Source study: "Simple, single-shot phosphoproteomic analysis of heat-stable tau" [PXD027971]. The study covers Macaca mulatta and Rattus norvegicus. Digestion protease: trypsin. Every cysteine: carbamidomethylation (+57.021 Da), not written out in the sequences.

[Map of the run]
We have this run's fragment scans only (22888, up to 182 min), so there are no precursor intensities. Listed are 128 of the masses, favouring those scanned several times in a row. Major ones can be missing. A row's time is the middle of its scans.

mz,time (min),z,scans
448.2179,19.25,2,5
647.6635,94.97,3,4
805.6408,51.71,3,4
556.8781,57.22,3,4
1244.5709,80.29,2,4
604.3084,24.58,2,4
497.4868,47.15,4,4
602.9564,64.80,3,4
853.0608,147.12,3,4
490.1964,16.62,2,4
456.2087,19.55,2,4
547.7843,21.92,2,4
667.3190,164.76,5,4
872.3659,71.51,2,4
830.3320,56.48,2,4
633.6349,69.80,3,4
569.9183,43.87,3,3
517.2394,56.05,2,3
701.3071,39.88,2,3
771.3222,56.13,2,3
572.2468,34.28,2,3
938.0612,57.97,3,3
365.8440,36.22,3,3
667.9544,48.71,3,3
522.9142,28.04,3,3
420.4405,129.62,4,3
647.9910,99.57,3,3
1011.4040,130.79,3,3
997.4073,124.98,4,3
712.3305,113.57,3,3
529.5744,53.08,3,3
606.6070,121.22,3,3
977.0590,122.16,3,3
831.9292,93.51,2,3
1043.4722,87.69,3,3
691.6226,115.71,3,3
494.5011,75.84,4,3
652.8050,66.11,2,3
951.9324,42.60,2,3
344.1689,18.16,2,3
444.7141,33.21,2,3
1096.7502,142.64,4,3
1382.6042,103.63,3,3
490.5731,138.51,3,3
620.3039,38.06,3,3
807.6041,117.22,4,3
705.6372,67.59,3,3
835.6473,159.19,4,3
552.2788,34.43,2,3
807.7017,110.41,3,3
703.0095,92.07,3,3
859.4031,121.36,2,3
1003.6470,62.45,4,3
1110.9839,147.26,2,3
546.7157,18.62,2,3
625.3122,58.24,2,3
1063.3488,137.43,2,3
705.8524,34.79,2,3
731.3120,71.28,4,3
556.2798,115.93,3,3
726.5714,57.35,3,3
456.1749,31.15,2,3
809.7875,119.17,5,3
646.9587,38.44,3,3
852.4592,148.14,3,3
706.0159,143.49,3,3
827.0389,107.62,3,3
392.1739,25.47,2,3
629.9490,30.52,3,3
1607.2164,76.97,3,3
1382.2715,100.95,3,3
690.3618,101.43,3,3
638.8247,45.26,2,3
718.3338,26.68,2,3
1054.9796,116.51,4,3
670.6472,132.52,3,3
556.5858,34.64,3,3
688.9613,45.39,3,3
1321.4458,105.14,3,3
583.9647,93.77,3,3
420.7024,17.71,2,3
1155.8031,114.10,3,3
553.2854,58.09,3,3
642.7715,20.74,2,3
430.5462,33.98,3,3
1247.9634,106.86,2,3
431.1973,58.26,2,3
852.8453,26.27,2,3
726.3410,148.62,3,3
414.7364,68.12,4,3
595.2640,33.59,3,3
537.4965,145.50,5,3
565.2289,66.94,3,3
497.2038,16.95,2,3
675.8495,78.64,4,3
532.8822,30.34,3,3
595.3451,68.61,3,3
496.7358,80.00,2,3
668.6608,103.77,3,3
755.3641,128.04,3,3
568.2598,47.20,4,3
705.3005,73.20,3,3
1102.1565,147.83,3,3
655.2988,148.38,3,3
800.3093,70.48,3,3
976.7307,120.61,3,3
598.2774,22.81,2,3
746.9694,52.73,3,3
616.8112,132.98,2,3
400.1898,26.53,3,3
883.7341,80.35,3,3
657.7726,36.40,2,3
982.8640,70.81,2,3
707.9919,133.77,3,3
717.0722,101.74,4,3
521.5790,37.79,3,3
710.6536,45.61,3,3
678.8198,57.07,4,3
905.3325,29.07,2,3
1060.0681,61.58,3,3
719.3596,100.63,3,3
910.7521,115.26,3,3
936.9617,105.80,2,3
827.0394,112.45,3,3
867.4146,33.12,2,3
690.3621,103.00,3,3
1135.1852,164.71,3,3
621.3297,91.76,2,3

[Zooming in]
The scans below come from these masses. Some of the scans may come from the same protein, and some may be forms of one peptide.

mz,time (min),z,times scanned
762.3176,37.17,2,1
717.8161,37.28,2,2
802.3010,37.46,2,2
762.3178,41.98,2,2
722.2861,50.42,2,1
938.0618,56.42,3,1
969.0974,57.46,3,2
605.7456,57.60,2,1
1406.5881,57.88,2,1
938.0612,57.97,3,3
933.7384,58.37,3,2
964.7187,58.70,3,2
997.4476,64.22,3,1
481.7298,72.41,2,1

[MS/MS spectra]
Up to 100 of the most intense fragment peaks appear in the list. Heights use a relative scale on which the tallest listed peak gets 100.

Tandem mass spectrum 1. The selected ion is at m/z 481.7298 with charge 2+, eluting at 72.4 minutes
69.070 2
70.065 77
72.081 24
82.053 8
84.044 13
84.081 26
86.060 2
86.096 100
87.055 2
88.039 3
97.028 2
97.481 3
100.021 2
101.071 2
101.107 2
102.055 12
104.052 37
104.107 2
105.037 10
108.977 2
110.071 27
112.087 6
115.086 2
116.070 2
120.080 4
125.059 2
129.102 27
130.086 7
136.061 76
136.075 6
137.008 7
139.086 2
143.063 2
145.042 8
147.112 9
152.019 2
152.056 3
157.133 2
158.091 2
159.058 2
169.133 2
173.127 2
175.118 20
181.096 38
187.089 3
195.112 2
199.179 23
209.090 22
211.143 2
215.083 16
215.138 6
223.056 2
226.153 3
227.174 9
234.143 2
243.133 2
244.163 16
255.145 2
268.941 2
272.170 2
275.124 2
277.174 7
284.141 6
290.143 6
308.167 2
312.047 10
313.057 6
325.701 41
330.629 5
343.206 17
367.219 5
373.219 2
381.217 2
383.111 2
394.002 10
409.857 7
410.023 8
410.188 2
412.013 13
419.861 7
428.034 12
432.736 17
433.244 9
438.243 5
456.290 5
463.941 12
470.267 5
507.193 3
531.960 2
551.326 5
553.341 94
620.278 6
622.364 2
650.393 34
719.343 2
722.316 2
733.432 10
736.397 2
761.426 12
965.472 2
Annotation:
y1+ 175.118
y3+ 343.206
y4+ 456.290
y5+ 553.341
y5++ 277.174
y6+ 650.393
y6++ 325.701
b2+ 313.057
y1-NH3+ 158.091
y7-H3PO4+ 733.432
y7-H3PO4++ 367.219
b2-H3PO4+ 215.083
precursor-H3PO4++ 432.736
int. PP 195.112
int. PL 211.143
imm. P 70.065
imm. L/I 86.096
imm. M 104.052
imm. R-NH3 112.087
Putative peptide: MT(ph)PPLPAR
Match probability: 99%
Protein: Glial fibrillary acidic protein (Gfap, P47819, Rattus norvegicus)

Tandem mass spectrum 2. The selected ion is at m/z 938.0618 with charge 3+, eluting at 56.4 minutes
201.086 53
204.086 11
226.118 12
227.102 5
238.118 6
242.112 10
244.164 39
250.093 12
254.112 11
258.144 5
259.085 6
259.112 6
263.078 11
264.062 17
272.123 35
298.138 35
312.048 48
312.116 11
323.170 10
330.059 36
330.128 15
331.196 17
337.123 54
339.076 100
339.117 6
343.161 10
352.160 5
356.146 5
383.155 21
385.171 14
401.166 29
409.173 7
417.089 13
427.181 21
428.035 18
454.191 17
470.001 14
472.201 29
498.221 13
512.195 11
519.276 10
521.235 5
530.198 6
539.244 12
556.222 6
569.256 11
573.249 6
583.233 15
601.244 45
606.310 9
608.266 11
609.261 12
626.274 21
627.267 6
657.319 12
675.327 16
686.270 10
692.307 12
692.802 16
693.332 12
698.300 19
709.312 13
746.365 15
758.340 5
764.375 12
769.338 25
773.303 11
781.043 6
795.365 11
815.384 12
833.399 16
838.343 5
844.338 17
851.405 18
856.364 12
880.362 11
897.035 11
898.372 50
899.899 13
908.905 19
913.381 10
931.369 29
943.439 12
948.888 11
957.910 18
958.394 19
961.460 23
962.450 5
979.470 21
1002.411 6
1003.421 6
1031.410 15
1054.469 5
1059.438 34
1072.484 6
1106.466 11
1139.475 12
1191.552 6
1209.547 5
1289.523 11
Annotation:
y2+ 244.164
y3+ 331.196
y5+ 519.276
y6+ 686.270
y7+ 773.303
y8+ 844.338
y9+ 931.369
y10+ 1002.411
y11+ 1059.438
y13+ 1289.523
y20++ 957.910
y23++ 1106.466
b2+ 201.086
b3+ 272.123
b4+ 401.166
b5+ 472.201
b6+ 601.244
b7+ 698.300
b8+ 769.338
b9+ 898.372
b12+ 1139.475
y7-H3PO4+ 675.327
y8-H3PO4+ 746.365
y9-H3PO4+ 833.399
y11-H3PO4+ 961.460
y13-H3PO4+ 1191.552
y20-H3PO4++ 908.905
y20-H2O++ 948.888
b3-H2O+ 254.112
b4-H2O+ 383.155
b5-H2O+ 454.191
b6-H2O+ 583.233
b9-H2O+ 880.362
a6+ 573.249
int. EP 227.102
int. PGS 242.112
int. AEP 298.138
int. EAE-H2O 312.116
int. EAE 330.128
int. AAEA 343.161
int. PSAE 385.171
int. EAEP 427.181
int. PAEPGS 539.244
y10+ iso1 1003.421
Putative peptide: EAAEAEPAEPGSPSAETEGASASS(ph)TSSPK
Match probability: 45%
Close rivals: EAAEAEPAEPGSPSAETEGASAS(ph)STSSPK (45%)
Protein: Myristoylated alanine-rich C-kinase substrate (Marcks, P30009, Rattus norvegicus)

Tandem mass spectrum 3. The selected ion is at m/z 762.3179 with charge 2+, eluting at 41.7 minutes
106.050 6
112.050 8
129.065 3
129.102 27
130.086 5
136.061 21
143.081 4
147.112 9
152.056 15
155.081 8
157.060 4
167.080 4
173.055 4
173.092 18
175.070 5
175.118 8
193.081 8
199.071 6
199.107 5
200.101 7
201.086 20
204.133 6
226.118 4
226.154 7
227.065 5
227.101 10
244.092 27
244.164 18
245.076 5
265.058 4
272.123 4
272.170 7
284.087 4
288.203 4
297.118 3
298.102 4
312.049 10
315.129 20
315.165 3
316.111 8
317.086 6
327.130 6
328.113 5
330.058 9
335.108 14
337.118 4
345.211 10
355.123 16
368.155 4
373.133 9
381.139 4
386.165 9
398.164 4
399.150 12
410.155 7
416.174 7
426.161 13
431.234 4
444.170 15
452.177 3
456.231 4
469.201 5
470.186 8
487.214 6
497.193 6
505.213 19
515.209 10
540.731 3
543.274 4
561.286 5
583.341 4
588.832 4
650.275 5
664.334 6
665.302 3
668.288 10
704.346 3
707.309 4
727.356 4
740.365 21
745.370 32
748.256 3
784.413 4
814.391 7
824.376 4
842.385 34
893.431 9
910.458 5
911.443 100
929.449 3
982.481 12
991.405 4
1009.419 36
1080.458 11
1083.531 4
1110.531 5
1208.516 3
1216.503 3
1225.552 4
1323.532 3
Annotation:
y1+ 147.112
y2+ 244.164
y3+ 345.211
y5+ 561.286
y7+ 745.370
y9+ 1009.419
y9++ 505.213
y10+ 1080.458
y10++ 540.731
y12+ 1208.516
y13+ 1323.532
b2+ 201.086
b3+ 316.111
b4+ 373.133
b5+ 444.170
b6+ 515.209
y1-H2O+ 129.102
y1-NH3+ 130.086
y2-H2O+ 226.154
y5-H2O+ 543.274
y7-H2O+ 727.356
y8-H3PO4+ 814.391
y9-H3PO4+ 911.443
y9-H2O+ 991.405
y10-H3PO4+ 982.481
y12-H3PO4+ 1110.531
y13-H3PO4+ 1225.552
b3-H2O+ 298.102
b4-H2O+ 355.123
b5-H2O+ 426.161
b6-H2O+ 497.193
a2+ 173.092
a5+ 416.174
a6+ 487.214
int. GA 129.065
int. AA 143.081
int. SS-H2O 157.060
int. DG 173.055
int. SS 175.070
int. TP 199.107
int. GAA 200.101
int. ED-H2O 227.065
int. DGA 244.092
int. ED 245.076
int. PS(ph) 265.058
int. PSS 272.123
int. DGAA 315.129
Putative peptide: AEDGAAPS(ph)PSSETPK
Match probability: 98%
Protein: Myristoylated alanine-rich C-kinase substrate (Marcks, P30009, Rattus norvegicus)

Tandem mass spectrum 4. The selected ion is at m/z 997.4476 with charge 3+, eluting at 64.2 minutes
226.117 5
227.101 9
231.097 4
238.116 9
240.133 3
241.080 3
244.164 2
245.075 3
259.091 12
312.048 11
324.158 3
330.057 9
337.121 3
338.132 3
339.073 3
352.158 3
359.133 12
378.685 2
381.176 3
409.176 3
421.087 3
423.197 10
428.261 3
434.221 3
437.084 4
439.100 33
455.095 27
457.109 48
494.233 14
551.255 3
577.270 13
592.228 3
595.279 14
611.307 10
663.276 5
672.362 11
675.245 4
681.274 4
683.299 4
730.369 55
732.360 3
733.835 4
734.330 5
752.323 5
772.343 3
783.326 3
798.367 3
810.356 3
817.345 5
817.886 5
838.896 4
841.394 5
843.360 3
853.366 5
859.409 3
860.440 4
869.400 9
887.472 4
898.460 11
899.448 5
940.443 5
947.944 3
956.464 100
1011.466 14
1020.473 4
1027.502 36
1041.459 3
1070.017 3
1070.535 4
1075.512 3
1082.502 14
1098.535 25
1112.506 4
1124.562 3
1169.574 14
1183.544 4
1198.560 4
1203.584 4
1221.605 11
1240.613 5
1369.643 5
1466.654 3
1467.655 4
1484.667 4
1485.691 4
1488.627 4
Annotation:
y4+ 434.221
y8+ 730.369
y9+ 859.409
y10+ 956.464
y11+ 1027.502
y12+ 1098.535
y13+ 1169.574
y14+ 1240.613
y15+ 1369.643
y16+ 1484.667
y23++ 1070.017
b2+ 259.091
y9-H2O+ 841.394
y16-H2O+ 1466.654
y16-NH3+ 1467.655
y16-H2O++ 733.835
y16-NH3++ 734.330
y17-NH3++ 798.367
b2-H2O+ 241.080
b3-H2O+ 338.132
b8-H3PO4+ 681.274
b9-H3PO4+ 752.323
b10-H3PO4+ 853.366
a2+ 231.097
int. PGA 226.117
int. EP 227.101
int. PAA 240.133
int. DE 245.075
int. PEPG 381.176
Putative peptide: EEPAS(ph)GGAATPAAADKDEAAAAPEPGAATADK via the M+2 peak
Match probability: 55%
Close rivals: EEPASGGAAT(ph)PAAADKDEAAAAPEPGAATADK via the M+2 peak (30%)
Protein: Myristoylated alanine-rich C-kinase substrate (Marcks, P30009, Rattus norvegicus)

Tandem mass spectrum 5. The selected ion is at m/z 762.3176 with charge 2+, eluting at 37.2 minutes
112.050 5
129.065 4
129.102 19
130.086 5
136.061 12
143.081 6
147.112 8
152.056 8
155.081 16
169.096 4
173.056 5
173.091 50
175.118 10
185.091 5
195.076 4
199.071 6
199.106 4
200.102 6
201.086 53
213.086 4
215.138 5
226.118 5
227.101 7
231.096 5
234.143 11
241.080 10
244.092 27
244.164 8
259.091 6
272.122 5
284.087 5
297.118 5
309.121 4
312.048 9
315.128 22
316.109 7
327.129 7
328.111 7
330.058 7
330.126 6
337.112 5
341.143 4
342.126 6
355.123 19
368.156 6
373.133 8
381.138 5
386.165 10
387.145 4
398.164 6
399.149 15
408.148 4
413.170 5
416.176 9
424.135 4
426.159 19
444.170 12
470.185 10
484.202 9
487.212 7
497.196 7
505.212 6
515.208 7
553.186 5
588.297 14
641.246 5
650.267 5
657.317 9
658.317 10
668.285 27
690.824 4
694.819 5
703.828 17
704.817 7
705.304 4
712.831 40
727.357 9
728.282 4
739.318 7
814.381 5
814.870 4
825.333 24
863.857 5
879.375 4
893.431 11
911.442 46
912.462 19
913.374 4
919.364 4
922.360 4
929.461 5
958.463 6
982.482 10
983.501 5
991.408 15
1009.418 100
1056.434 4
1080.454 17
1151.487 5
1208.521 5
Same precursor as scan 3, but 5 min earlier. A modification may sit on another residue here, which would move the fragments between the two sites. Recurring here: scan 3's b5+, b6+, y1+, y2+, y9+, y9++, y10+ and y12+.
Annotation:
y1+ 147.112
y2+ 244.164
y5+ 641.246
y6+ 728.282
y7+ 825.333
y7++ 413.170
y9+ 1009.418
y9++ 505.212
y10+ 1080.454
y11+ 1151.487
y12+ 1208.521
b2+ 201.086
b3+ 316.109
b4+ 373.133
b5+ 444.170
b6+ 515.208
y1-H2O+ 129.102
y1-NH3+ 130.086
y3-NH3+ 408.148
y7-H3PO4+ 727.357
y9-H3PO4+ 911.442
y9-H2O+ 991.408
y10-H3PO4+ 982.482
b4-H2O+ 355.123
b5-H2O+ 426.159
b6-H2O+ 497.196
a2+ 173.091
a5+ 416.176
a6+ 487.212
int. GA 129.065
int. AA 143.081
int. AP 169.096
int. DG 173.056
int. PS 185.091
int. GAA 200.102
int. DGA 244.092
int. SPS 272.122
int. DGAA 315.128
Putative peptide: AEDGAAPSPSSET(ph)PK
Match probability: 70%
Close rivals: AEDGAAPSPSS(ph)ETPK (25%)
Protein: Myristoylated alanine-rich C-kinase substrate (Marcks, P30009, Rattus norvegicus)

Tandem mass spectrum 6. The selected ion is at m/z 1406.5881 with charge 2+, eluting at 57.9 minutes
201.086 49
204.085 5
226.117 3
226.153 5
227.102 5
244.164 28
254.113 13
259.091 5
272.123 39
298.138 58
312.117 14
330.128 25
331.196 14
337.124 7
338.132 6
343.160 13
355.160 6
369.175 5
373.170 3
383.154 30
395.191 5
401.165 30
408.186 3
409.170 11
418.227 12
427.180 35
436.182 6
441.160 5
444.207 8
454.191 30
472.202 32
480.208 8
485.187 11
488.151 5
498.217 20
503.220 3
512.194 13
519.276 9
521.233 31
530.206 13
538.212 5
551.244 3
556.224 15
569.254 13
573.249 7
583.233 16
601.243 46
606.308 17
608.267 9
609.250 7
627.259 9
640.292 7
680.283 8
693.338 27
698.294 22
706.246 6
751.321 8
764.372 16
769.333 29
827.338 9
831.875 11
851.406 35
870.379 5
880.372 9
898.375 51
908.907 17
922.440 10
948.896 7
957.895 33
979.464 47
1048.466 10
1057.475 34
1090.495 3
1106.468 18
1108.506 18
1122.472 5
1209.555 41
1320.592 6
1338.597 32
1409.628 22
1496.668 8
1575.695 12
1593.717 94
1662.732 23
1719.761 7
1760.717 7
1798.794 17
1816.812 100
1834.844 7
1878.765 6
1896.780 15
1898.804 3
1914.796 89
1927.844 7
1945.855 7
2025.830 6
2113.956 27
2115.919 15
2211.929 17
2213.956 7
Annotation:
y2+ 244.164
y3+ 331.196
y4+ 418.227
y5+ 519.276
y6+ 606.308
y7+ 693.338
y8+ 764.372
y9+ 851.406
y10+ 922.440
y11+ 979.464
y12+ 1108.506
y13+ 1209.555
y14+ 1338.597
y15+ 1409.628
y16+ 1496.668
y17+ 1593.717
y18+ 1760.717
y20+ 1914.796
y20++ 957.895
y23+ 2211.929
y23++ 1106.468
b2+ 201.086
b3+ 272.123
b4+ 401.165
b5+ 472.202
b6+ 601.243
b7+ 698.294
b8+ 769.333
b9+ 898.375
y2-H2O+ 226.153
y12-H2O+ 1090.495
y14-H2O+ 1320.592
y17-H2O+ 1575.695
y18-H3PO4+ 1662.732
y18-H3PO4++ 831.875
y19-H3PO4+ 1719.761
y20-H3PO4+ 1816.812
y20-H2O+ 1896.780
y20-H3PO4++ 908.907
y20-H2O++ 948.896
y21-H3PO4+ 1945.855
y21-H2O+ 2025.830
y23-H3PO4+ 2113.956
y23-H3PO4++ 1057.475
b3-H2O+ 254.113
b4-H2O+ 383.154
b5-H2O+ 454.191
b6-H2O+ 583.233
b7-H2O+ 680.283
b8-H2O+ 751.321
b9-H2O+ 880.372
a4+ 373.170
a5+ 444.207
a6+ 573.249
a9+ 870.379
int. EP 227.102
int. AEP 298.138
int. EAE-H2O 312.117
int. EAE 330.128
int. AAEA 343.160
int. AEPG 355.160
int. AEPA 369.175
int. PAEP 395.191
int. EAEP 427.180
Putative peptide: EAAEAEPAEPGS(ph)PSAETEGASASSTSSPK
Match probability: 99%
Protein: Myristoylated alanine-rich C-kinase substrate (Marcks, P30009, Rattus norvegicus)

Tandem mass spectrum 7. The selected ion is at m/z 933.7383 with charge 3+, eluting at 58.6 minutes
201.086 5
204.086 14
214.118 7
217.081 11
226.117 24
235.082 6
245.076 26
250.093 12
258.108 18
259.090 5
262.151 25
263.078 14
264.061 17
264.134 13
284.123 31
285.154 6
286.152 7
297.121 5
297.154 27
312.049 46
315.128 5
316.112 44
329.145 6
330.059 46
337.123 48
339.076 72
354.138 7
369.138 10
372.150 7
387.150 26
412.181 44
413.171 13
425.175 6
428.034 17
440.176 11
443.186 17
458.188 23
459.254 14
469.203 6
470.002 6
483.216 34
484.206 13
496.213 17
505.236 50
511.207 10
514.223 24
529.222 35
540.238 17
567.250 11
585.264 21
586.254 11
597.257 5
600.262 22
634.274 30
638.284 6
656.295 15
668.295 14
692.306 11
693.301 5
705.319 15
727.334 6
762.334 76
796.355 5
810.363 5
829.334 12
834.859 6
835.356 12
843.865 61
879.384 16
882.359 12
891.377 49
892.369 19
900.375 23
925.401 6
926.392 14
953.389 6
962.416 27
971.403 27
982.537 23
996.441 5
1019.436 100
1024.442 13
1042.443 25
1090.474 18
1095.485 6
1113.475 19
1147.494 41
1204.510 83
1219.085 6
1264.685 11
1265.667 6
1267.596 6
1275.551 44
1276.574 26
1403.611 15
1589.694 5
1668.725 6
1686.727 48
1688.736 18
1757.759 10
Annotation:
y2+ 262.151
y5+ 505.236
y6+ 634.274
y7+ 705.319
y8+ 762.334
y9+ 891.377
y10+ 962.416
y11+ 1019.436
y12+ 1090.474
y13+ 1147.494
y14+ 1204.510
y15+ 1275.551
y15++ 638.284
y16+ 1403.611
y19+ 1686.727
y19++ 843.865
y20+ 1757.759
y20++ 879.384
b2+ 245.076
b3+ 316.112
b4+ 387.150
b5+ 458.188
b6+ 529.222
b7+ 600.262
b10+ 829.334
b11+ 900.375
b12+ 971.403
b13+ 1042.443
b14+ 1113.475
y16-H2O++ 693.301
y19-H2O+ 1668.725
y19-H2O++ 834.859
y19-NH3++ 835.356
b4-H2O+ 369.138
b5-H2O+ 440.176
b6-H2O+ 511.207
b11-H2O+ 882.359
b12-H2O+ 953.389
b13-H2O+ 1024.442
a2+ 217.081
int. EA 201.086
int. AAA 214.118
int. APG 226.117
int. EQ 258.108
int. PGE 284.123
int. AAAA 285.154
int. GEQ-H2O 297.121
int. AAPG 297.154
int. GEQ 315.128
int. EQA 329.145
int. PGEQ 412.181
int. PGEQA 483.216
int. PGEQAG 540.238
Putative peptide: DEAAAAAGGDAAAAPGEQAGGAGAEGAEGGESR
Match probability: 99%
Protein: Myristoylated alanine-rich C-kinase substrate (Marcks, P30009, Rattus norvegicus)

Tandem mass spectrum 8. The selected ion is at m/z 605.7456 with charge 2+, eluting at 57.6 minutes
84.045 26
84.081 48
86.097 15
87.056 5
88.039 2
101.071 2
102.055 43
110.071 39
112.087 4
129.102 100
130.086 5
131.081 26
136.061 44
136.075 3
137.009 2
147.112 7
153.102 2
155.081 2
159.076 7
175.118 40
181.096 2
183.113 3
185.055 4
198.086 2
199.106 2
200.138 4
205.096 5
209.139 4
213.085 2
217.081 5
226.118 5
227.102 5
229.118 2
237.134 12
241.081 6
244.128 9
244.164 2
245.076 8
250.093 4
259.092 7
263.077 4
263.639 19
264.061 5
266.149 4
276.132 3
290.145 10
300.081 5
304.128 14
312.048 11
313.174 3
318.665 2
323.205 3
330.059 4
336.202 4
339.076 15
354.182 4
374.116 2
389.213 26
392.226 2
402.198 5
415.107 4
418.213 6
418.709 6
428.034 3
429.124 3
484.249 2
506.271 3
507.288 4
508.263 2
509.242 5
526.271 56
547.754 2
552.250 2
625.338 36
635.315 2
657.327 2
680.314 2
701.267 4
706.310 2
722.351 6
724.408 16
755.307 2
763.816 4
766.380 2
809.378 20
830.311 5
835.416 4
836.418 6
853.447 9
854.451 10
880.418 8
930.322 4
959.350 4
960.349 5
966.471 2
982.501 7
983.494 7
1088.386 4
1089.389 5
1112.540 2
Annotation:
y1+ 175.118
y4+ 506.271
y5+ 635.315
y6+ 722.351
y7+ 809.378
y8+ 880.418
b3-H3PO4+ 304.128
a3+ 374.116
imm. E-H2O 84.045
imm. E 102.055
imm. R-NH3 112.087
imm. Y 136.075
Putative peptide: S(ph)YASSETMVR
Match probability: 90%
Protein: Glial fibrillary acidic protein (Gfap, P47819, Rattus norvegicus)

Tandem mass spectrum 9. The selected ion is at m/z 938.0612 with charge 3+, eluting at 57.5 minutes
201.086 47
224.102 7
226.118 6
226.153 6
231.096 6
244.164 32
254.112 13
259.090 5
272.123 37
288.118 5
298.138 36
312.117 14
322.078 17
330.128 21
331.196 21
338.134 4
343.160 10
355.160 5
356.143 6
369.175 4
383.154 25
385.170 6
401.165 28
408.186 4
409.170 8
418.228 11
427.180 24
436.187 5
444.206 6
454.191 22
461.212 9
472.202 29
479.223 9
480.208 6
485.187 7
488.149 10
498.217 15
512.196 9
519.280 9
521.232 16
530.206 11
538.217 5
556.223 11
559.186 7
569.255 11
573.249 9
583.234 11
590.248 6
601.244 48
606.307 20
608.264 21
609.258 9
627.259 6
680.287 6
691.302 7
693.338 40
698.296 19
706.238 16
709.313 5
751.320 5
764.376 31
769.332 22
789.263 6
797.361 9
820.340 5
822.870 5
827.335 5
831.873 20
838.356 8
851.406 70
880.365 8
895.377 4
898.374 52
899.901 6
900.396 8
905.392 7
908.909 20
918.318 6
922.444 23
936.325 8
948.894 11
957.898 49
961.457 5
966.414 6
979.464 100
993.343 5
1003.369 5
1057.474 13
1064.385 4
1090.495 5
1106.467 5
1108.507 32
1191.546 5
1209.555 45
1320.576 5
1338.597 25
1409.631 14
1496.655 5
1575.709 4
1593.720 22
The same neutral mass as scan 6, at another charge and at about the same time. The peaks in common include that scan's y12+, y13+, y14+, y15+, y16+, y17+, y20++ and y23++.
Annotation:
y2+ 244.164
y3+ 331.196
y4+ 418.228
y5+ 519.280
y6+ 606.307
y7+ 693.338
y8+ 764.376
y9+ 851.406
y10+ 922.444
y11+ 979.464
y12+ 1108.507
y13+ 1209.555
y14+ 1338.597
y15+ 1409.631
y16+ 1496.655
y17+ 1593.720
y17++ 797.361
y20++ 957.898
y23++ 1106.467
b2+ 201.086
b3+ 272.123
b4+ 401.165
b5+ 472.202
b6+ 601.244
b7+ 698.296
b8+ 769.332
b9+ 898.374
y2-H2O+ 226.153
y11-H2O+ 961.457
y12-H2O+ 1090.495
y13-H2O+ 1191.546
y14-H2O+ 1320.576
y17-H2O+ 1575.709
y18-H3PO4++ 831.873
y20-H3PO4++ 908.909
y20-H2O++ 948.894
y23-H3PO4++ 1057.474
b3-H2O+ 254.112
b4-H2O+ 383.154
b5-H2O+ 454.191
b6-H2O+ 583.234
b7-H2O+ 680.287
b8-H2O+ 751.320
b9-H2O+ 880.365
a5+ 444.206
a6+ 573.249
precursor-H3PO4+++ 905.392
int. ET 231.096
int. SAE 288.118
int. AEP 298.138
int. EAE-H2O 312.117
int. PGS(ph) 322.078
int. EAE 330.128
int. AAEA 343.160
int. AEPG 355.160
int. AEPA 369.175
int. PSAE 385.170
int. EAEP 427.180
Putative peptide: EAAEAEPAEPGS(ph)PSAETEGASASSTSSPK
Match probability: 99%
Protein: Myristoylated alanine-rich C-kinase substrate (Marcks, P30009, Rattus norvegicus)

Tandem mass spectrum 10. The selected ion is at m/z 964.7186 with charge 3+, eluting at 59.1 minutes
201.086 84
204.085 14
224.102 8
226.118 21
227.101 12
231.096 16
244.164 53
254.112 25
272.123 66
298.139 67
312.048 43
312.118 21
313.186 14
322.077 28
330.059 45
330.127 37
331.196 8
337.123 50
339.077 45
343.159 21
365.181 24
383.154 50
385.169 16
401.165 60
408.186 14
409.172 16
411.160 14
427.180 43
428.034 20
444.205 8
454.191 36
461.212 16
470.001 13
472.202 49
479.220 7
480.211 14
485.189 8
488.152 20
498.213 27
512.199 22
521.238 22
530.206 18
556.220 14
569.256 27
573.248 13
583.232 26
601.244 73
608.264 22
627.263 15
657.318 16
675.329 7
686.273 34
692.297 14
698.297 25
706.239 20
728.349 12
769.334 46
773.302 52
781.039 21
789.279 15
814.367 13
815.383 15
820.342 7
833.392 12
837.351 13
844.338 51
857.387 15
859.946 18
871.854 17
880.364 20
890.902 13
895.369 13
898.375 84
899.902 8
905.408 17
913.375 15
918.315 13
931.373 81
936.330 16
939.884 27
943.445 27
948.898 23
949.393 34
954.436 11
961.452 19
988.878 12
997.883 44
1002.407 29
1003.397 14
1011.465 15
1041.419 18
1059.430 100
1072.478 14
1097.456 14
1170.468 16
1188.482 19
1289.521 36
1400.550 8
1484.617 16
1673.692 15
Relative to scan 9, the neutral mass is about 79.97 Da heavier. Recurring here: that scan's b3+, b4+, b5+, b6+, b7+, b8+, b9+ and y2+. Shifted by that mass: scan 9's y3+ to 411.160, y6+ to 686.273, y7+ to 773.302, y8+ to 844.338, y9+ to 931.373.
Annotation:
y2+ 244.164
y3+ 411.160
y6+ 686.273
y7+ 773.302
y8+ 844.338
y9+ 931.373
y10+ 1002.407
y11+ 1059.430
y12+ 1188.482
y13+ 1289.521
y17+ 1673.692
y17++ 837.351
y20++ 997.883
b2+ 201.086
b3+ 272.123
b4+ 401.165
b5+ 472.202
b6+ 601.244
b7+ 698.297
b8+ 769.334
b9+ 898.375
y3-H3PO4+ 313.186
y7-H3PO4+ 675.329
y9-H3PO4+ 833.392
y11-H3PO4+ 961.452
y11-H2O+ 1041.419
y12-H2O+ 1170.468
y14-H2O+ 1400.550
y18-H3PO4++ 871.854
y20-H3PO4++ 948.898
y20-H2O++ 988.878
y23-H3PO4++ 1097.456
b3-H2O+ 254.112
b4-H2O+ 383.154
b5-H2O+ 454.191
b6-H2O+ 583.232
b9-H2O+ 880.364
a5+ 444.205
a6+ 573.248
int. EP 227.101
int. ET 231.096
int. AEP 298.139
int. EAE-H2O 312.118
int. PGS(ph) 322.077
int. EAE 330.127
int. AAEA 343.159
int. PSAE 385.169
int. EAEP 427.180
y20-H3PO4++ iso1 949.393
Putative peptide: EAAEAEPAEPGS(ph)PSAETEGASASSTSS(ph)PK
Match probability: 80%
Close rivals: EAAEAEPAEPGS(ph)PSAETEGASASSTS(ph)SPK (10%)
Protein: Myristoylated alanine-rich C-kinase substrate (Marcks, P30009, Rattus norvegicus)

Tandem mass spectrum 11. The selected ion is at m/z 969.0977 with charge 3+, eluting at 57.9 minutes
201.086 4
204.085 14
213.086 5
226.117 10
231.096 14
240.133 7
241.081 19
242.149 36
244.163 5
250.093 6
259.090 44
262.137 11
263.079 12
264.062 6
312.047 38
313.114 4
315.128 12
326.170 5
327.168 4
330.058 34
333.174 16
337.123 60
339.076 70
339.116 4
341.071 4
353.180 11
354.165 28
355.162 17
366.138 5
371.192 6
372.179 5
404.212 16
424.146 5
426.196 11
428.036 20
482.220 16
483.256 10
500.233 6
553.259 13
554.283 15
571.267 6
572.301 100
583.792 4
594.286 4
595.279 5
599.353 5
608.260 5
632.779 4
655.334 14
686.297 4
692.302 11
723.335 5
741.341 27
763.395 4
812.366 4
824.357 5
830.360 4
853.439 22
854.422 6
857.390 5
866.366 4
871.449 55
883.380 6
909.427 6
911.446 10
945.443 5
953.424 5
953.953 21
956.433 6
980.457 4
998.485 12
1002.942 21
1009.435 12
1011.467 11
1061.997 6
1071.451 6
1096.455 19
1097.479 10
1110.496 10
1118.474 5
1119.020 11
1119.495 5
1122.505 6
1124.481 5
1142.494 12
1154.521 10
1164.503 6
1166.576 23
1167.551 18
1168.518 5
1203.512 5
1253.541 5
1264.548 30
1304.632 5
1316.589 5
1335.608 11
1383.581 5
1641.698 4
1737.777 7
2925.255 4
Annotation:
y2+ 262.137
y3+ 333.174
y4+ 404.212
y6+ 572.301
y8+ 824.357
y11+ 1009.435
y12+ 1096.455
y14+ 1264.548
y14++ 632.779
y18++ 883.380
y21++ 1002.942
y24++ 1110.496
y26++ 1203.512
b2+ 259.090
b3+ 372.179
b4+ 500.233
b5+ 571.267
b6+ 686.297
b8+ 830.360
b16+ 1641.698
y6-H2O+ 554.283
y7-H3PO4+ 655.334
y10-H3PO4+ 854.422
y11-H3PO4+ 911.446
y12-H3PO4+ 998.485
y14-H3PO4+ 1166.576
y14-H3PO4++ 583.792
y21-H3PO4++ 953.953
y25-H3PO4++ 1119.020
y26-H3PO4++ 1154.521
b2-H2O+ 241.081
b3-H2O+ 354.165
b4-H2O+ 482.220
b5-H2O+ 553.259
b12-H2O+ 1122.505
b16-H2O++ 812.366
a2+ 231.096
int. APA 240.133
int. LQ 242.149
int. QAN(deam) 315.128
int. ELQ-H2O 353.180
int. PAAD 355.162
int. ELQ 371.192
int. PAAAD 426.196
int. PAADK 483.256
Putative peptide: EELQAN(deam)GSAPAADKEEPASGGAAT(ph)PAAADK
Match probability: 90%
Protein: Myristoylated alanine-rich C-kinase substrate (Marcks, P30009, Rattus norvegicus)

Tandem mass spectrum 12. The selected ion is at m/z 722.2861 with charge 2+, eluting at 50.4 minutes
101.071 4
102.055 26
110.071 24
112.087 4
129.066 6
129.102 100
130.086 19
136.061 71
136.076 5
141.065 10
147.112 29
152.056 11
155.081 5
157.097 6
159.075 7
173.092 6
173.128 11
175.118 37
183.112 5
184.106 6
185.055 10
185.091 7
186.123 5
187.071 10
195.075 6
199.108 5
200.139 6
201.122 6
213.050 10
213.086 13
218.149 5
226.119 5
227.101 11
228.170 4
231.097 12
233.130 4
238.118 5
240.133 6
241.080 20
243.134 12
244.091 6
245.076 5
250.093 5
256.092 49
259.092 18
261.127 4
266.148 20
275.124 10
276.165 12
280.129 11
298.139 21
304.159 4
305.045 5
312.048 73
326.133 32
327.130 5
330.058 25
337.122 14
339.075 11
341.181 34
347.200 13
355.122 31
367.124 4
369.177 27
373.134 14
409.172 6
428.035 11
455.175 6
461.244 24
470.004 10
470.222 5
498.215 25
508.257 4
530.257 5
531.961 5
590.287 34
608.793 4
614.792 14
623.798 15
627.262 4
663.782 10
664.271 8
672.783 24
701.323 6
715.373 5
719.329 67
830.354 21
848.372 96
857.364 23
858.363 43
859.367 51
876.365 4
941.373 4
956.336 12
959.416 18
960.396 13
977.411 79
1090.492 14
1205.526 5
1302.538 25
Annotation:
y1+ 175.118
y2+ 276.165
y3+ 347.200
y4+ 461.244
y5+ 590.287
y6+ 719.329
y7+ 848.372
y8+ 977.411
y9+ 1090.492
y10+ 1205.526
y6-H2O+ 701.323
y7-H2O+ 830.354
y8-NH3+ 960.396
b2-H3PO4+ 141.065
b3-H3PO4+ 256.092
b4-H3PO4+ 369.177
b5-H3PO4+ 498.215
b6-H3PO4+ 627.262
int. EEN-H2O 355.122
int. EEN 373.134
imm. E 102.055
imm. R-NH3 112.087
Putative peptide: AS(ph)DLEEEENATR
Match probability: 99%
Protein: Zinc finger CCCH domain-containing protein 18 (Zc3h18, Q6TQE1, Rattus norvegicus)

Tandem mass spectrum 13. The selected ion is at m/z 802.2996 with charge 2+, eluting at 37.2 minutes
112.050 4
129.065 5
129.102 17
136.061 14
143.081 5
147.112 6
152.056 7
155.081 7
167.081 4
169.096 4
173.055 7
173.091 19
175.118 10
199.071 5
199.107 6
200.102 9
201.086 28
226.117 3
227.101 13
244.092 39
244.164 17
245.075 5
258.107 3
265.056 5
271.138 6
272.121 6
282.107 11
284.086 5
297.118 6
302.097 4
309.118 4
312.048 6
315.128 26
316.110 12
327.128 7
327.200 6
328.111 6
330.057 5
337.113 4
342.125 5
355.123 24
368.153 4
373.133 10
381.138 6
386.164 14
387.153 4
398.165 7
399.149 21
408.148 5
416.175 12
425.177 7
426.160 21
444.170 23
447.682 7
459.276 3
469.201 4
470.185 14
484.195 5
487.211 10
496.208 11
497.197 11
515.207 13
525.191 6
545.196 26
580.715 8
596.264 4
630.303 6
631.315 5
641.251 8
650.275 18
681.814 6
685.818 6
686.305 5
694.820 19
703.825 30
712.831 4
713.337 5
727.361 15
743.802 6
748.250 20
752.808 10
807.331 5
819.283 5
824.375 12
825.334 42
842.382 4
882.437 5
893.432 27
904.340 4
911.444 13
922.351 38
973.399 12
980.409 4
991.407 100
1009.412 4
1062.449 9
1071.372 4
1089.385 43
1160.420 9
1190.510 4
Compared with scan 3, this peptide measures about 79.96 Da heavier. The peaks in common include scan 3's b2+, b3+, b4+, b5+, b6+, y1+ and y2+. Shifted by that mass, divided by the ion's charge: scan 3's y3+ to 425.177, y5+ to 641.251, y7+ to 825.334, y9+ to 1089.385, y9++ to 545.196.
Annotation:
y1+ 147.112
y2+ 244.164
y3+ 425.177
y5+ 641.251
y7+ 825.334
y9+ 1089.385
y9++ 545.196
y10+ 1160.420
y10++ 580.715
b2+ 201.086
b3+ 316.110
b4+ 373.133
b5+ 444.170
b6+ 515.207
y1-H2O+ 129.102
y3-H3PO4+ 327.200
y3-NH3+ 408.148
y6-H3PO4+ 630.303
y7-H3PO4+ 727.361
y7-H2O+ 807.331
y8-H3PO4++ 447.682
y9-H3PO4+ 991.407
y9-H2O+ 1071.372
y9-H3PO4++ 496.208
y10-H3PO4+ 1062.449
y12-H3PO4+ 1190.510
b4-H2O+ 355.123
b5-H2O+ 426.160
b6-H2O+ 497.197
a2+ 173.091
a5+ 416.175
a6+ 487.211
int. GA 129.065
int. AA 143.081
int. AP 169.096
int. DG 173.055
int. GAA 200.102
int. DGA 244.092
int. ED 245.075
int. PS(ph) 265.056
int. PSS 272.121
int. EDG-H2O 284.086
int. EDG 302.097
int. DGAA 315.128
Putative peptide: AEDGAAPS(ph)PSSET(ph)PK
Match probability: 99%
Protein: Myristoylated alanine-rich C-kinase substrate (Marcks, P30009, Rattus norvegicus)

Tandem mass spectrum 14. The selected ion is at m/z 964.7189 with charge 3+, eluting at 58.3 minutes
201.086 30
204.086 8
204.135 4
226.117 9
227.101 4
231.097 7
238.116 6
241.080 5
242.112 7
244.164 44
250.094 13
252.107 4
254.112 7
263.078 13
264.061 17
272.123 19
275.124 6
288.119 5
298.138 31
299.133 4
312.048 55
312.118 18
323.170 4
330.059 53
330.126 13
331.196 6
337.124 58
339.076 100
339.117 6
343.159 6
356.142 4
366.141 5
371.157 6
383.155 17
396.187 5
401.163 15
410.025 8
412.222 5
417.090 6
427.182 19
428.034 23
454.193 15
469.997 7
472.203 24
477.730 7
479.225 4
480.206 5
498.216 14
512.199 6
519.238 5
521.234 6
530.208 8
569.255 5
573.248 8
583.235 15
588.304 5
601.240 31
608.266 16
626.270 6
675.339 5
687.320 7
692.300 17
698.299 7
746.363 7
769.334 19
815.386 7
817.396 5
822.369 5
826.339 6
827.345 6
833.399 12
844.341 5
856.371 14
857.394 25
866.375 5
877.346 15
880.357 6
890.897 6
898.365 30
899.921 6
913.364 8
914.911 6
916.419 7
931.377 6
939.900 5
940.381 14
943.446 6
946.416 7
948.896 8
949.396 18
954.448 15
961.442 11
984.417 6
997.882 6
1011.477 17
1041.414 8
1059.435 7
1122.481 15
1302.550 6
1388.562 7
Annotation:
y2+ 244.164
y3+ 331.196
y8+ 844.341
y9+ 931.377
y11+ 1059.435
y20++ 997.882
b2+ 201.086
b3+ 272.123
b4+ 401.163
b5+ 472.203
b6+ 601.240
b7+ 698.299
b8+ 769.334
y8-H3PO4+ 746.363
y8-H2O+ 826.339
y9-H3PO4+ 833.399
y9-H2O+ 913.364
y11-H2O+ 1041.414
y20-H3PO4++ 948.896
b3-H2O+ 254.112
b4-H2O+ 383.155
b5-H2O+ 454.193
b6-H2O+ 583.235
b9-H2O+ 880.357
a6+ 573.248
int. SAE 288.119
int. AEP 298.138
int. EAE-H2O 312.118
int. EAE 330.126
int. AAEA 343.159
int. EAEP 427.182
y8-H2O+ iso1 827.345
Putative peptide: EAAEAEPAEPGS(ph)PSAETEGASASS(ph)TSSPK
Match probability: 20%
Close rivals: EAAEAEPAEPGSPSAET(ph)EGASASS(ph)TSSPK (20%); EAAEAEPAEPGS(ph)PSAETEGASASSTS(ph)SPK (10%); EAAEAEPAEPGSPSAET(ph)EGASASSTS(ph)SPK (10%)
Protein: Myristoylated alanine-rich C-kinase substrate (Marcks, P30009, Rattus norvegicus), if the peptide is right

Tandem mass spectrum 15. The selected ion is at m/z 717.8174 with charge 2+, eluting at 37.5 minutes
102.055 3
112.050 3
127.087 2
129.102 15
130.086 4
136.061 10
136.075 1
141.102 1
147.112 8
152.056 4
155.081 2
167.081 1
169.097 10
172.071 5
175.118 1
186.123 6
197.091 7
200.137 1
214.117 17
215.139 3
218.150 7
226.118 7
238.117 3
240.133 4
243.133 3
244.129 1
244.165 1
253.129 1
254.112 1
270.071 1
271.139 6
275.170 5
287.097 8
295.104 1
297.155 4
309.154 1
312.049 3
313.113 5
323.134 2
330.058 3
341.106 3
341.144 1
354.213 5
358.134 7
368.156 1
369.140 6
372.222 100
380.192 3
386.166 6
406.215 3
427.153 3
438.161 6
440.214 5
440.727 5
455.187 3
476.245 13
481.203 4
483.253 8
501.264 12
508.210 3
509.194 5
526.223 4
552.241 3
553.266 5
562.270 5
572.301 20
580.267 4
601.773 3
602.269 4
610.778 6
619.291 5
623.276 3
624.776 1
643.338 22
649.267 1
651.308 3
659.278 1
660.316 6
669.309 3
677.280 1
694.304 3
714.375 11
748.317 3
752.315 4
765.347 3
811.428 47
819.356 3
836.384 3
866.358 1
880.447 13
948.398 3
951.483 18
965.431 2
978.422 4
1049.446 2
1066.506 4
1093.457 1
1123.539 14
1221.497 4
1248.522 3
Annotation:
y1+ 147.112
y2+ 218.150
y3+ 275.170
y4+ 372.222
y5+ 501.264
y6+ 572.301
y7+ 643.338
y8+ 714.375
y9+ 811.428
y9++ 406.215
y10+ 978.422
b2+ 214.117
b3+ 271.139
b4+ 386.166
y1-H2O+ 129.102
y1-NH3+ 130.086
y2-H2O+ 200.137
y4-H2O+ 354.213
y5-H2O+ 483.253
y10-H3PO4+ 880.447
y10-H3PO4++ 440.727
y10-NH3++ 481.203
y11-H3PO4+ 951.483
y11-H3PO4++ 476.245
y12-H3PO4+ 1066.506
y13-H3PO4+ 1123.539
y13-H3PO4++ 562.270
y14-H3PO4++ 619.291
y14-H2O++ 659.278
b2-NH3+ 197.091
b3-H2O+ 253.129
b3-NH3+ 254.112
b4-H2O+ 368.156
b4-NH3+ 369.140
b6-H3PO4+ 526.223
b7-H3PO4+ 623.276
b9-H3PO4+ 765.347
b10-H3PO4+ 836.384
b11-H3PO4+ 965.431
a2+ 186.123
int. PG-CO 127.087
int. PA-CO 141.102
int. PG 155.081
int. PA 169.097
int. NG 172.071
int. PGA 226.118
int. PAA 240.133
int. NGD 287.097
int. NGDA 358.134
int. PAAAE 440.214
imm. E 102.055
Putative peptide: VNGDAS(ph)PAAAEPGAK
Match probability: 99%
Protein: Myristoylated alanine-rich C-kinase substrate (Marcks, P30009, Rattus norvegicus)

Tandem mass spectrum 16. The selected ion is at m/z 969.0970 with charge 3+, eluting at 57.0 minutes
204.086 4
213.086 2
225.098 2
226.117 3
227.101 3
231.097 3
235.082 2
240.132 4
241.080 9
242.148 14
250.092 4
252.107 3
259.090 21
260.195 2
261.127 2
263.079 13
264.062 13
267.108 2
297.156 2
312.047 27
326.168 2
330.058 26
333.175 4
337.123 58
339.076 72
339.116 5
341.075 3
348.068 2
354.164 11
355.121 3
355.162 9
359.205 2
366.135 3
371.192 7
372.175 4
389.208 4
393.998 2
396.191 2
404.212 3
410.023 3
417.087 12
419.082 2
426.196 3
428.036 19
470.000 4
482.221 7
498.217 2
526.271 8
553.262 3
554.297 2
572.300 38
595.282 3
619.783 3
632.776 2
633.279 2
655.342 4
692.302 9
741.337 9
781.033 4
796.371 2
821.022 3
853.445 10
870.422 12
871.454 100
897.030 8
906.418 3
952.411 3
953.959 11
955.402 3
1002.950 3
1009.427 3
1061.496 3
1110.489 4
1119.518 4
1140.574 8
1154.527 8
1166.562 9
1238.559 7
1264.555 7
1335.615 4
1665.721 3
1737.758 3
The same precursor as scan 11. Shared peaks include scan 11's y3+, y4+, y6+, y11+, y14+, y14++, y21++ and y24++.
Annotation:
y3+ 333.175
y4+ 404.212
y6+ 572.300
y10+ 952.411
y11+ 1009.427
y14+ 1264.555
y14++ 632.776
y21++ 1002.950
y24++ 1110.489
b2+ 259.090
b3+ 372.175
y6-H2O+ 554.297
y7-H3PO4+ 655.342
y14-H3PO4+ 1166.562
y21-H3PO4++ 953.959
y24-H3PO4++ 1061.496
y26-H3PO4++ 1154.527
b2-H2O+ 241.080
b3-H2O+ 354.164
b4-H2O+ 482.221
b5-H2O+ 553.262
a2+ 231.097
int. APA 240.132
int. PAAD 355.162
int. ELQ 371.192
int. PAAAD 426.196
y14++ iso1 633.279
Putative peptide: EELQAN(deam)GSAPAADKEEPASGGAAT(ph)PAAADK
Match probability: 80%
Close rivals: EELQANGSAPAADKEEPASGGAAT(ph)PAAADK via the M+1 peak (5%)
Protein: Myristoylated alanine-rich C-kinase substrate (Marcks, P30009, Rattus norvegicus)

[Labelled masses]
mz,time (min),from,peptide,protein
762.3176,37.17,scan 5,AEDGAAPSPSSET(ph)PK (site uncertain),Marcks
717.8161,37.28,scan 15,VNGDAS(ph)PAAAEPGAK,Marcks
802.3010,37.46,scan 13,AEDGAAPS(ph)PSSET(ph)PK,Marcks
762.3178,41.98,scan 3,AEDGAAPS(ph)PSSETPK,Marcks
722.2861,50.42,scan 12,AS(ph)DLEEEENATR,Zc3h18
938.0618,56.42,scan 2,EAAEAEPAEPGSPSAETEGASASS(ph)TSSPK (site uncertain),Marcks
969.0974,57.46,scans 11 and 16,EELQAN(deam)GSAPAADKEEPASGGAAT(ph)PAAADK,Marcks
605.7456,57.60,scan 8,S(ph)YASSETMVR,Gfap
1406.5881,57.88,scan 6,EAAEAEPAEPGS(ph)PSAETEGASASSTSSPK,Marcks
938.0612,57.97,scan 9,EAAEAEPAEPGS(ph)PSAETEGASASSTSSPK,Marcks
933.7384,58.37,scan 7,DEAAAAAGGDAAAAPGEQAGGAGAEGAEGGESR,Marcks
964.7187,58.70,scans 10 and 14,EAAEAEPAEPGS(ph)PSAETEGASASSTSS(ph)PK (site uncertain),Marcks
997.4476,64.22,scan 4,EEPAS(ph)GGAATPAAADKDEAAAAPEPGAATADK via the M+2 peak (site uncertain),Marcks
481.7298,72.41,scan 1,MT(ph)PPLPAR,Gfap

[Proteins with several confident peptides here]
- Scans 1 and 8: 2 peptides of Glial fibrillary acidic protein (Gfap, P47819, Rattus norvegicus). These scans cover residues 12-21 and 40-47 of its 430 residues.
- Scans 2, 3, 4, 5, 6, 7, 9, 10, 11, 13, 15 and 16: 6 peptides of Myristoylated alanine-rich C-kinase substrate (Marcks, P30009, Rattus norvegicus). These scans cover residues 41-145 and 187-219 of its 309 residues. Scan 14 may belong here too.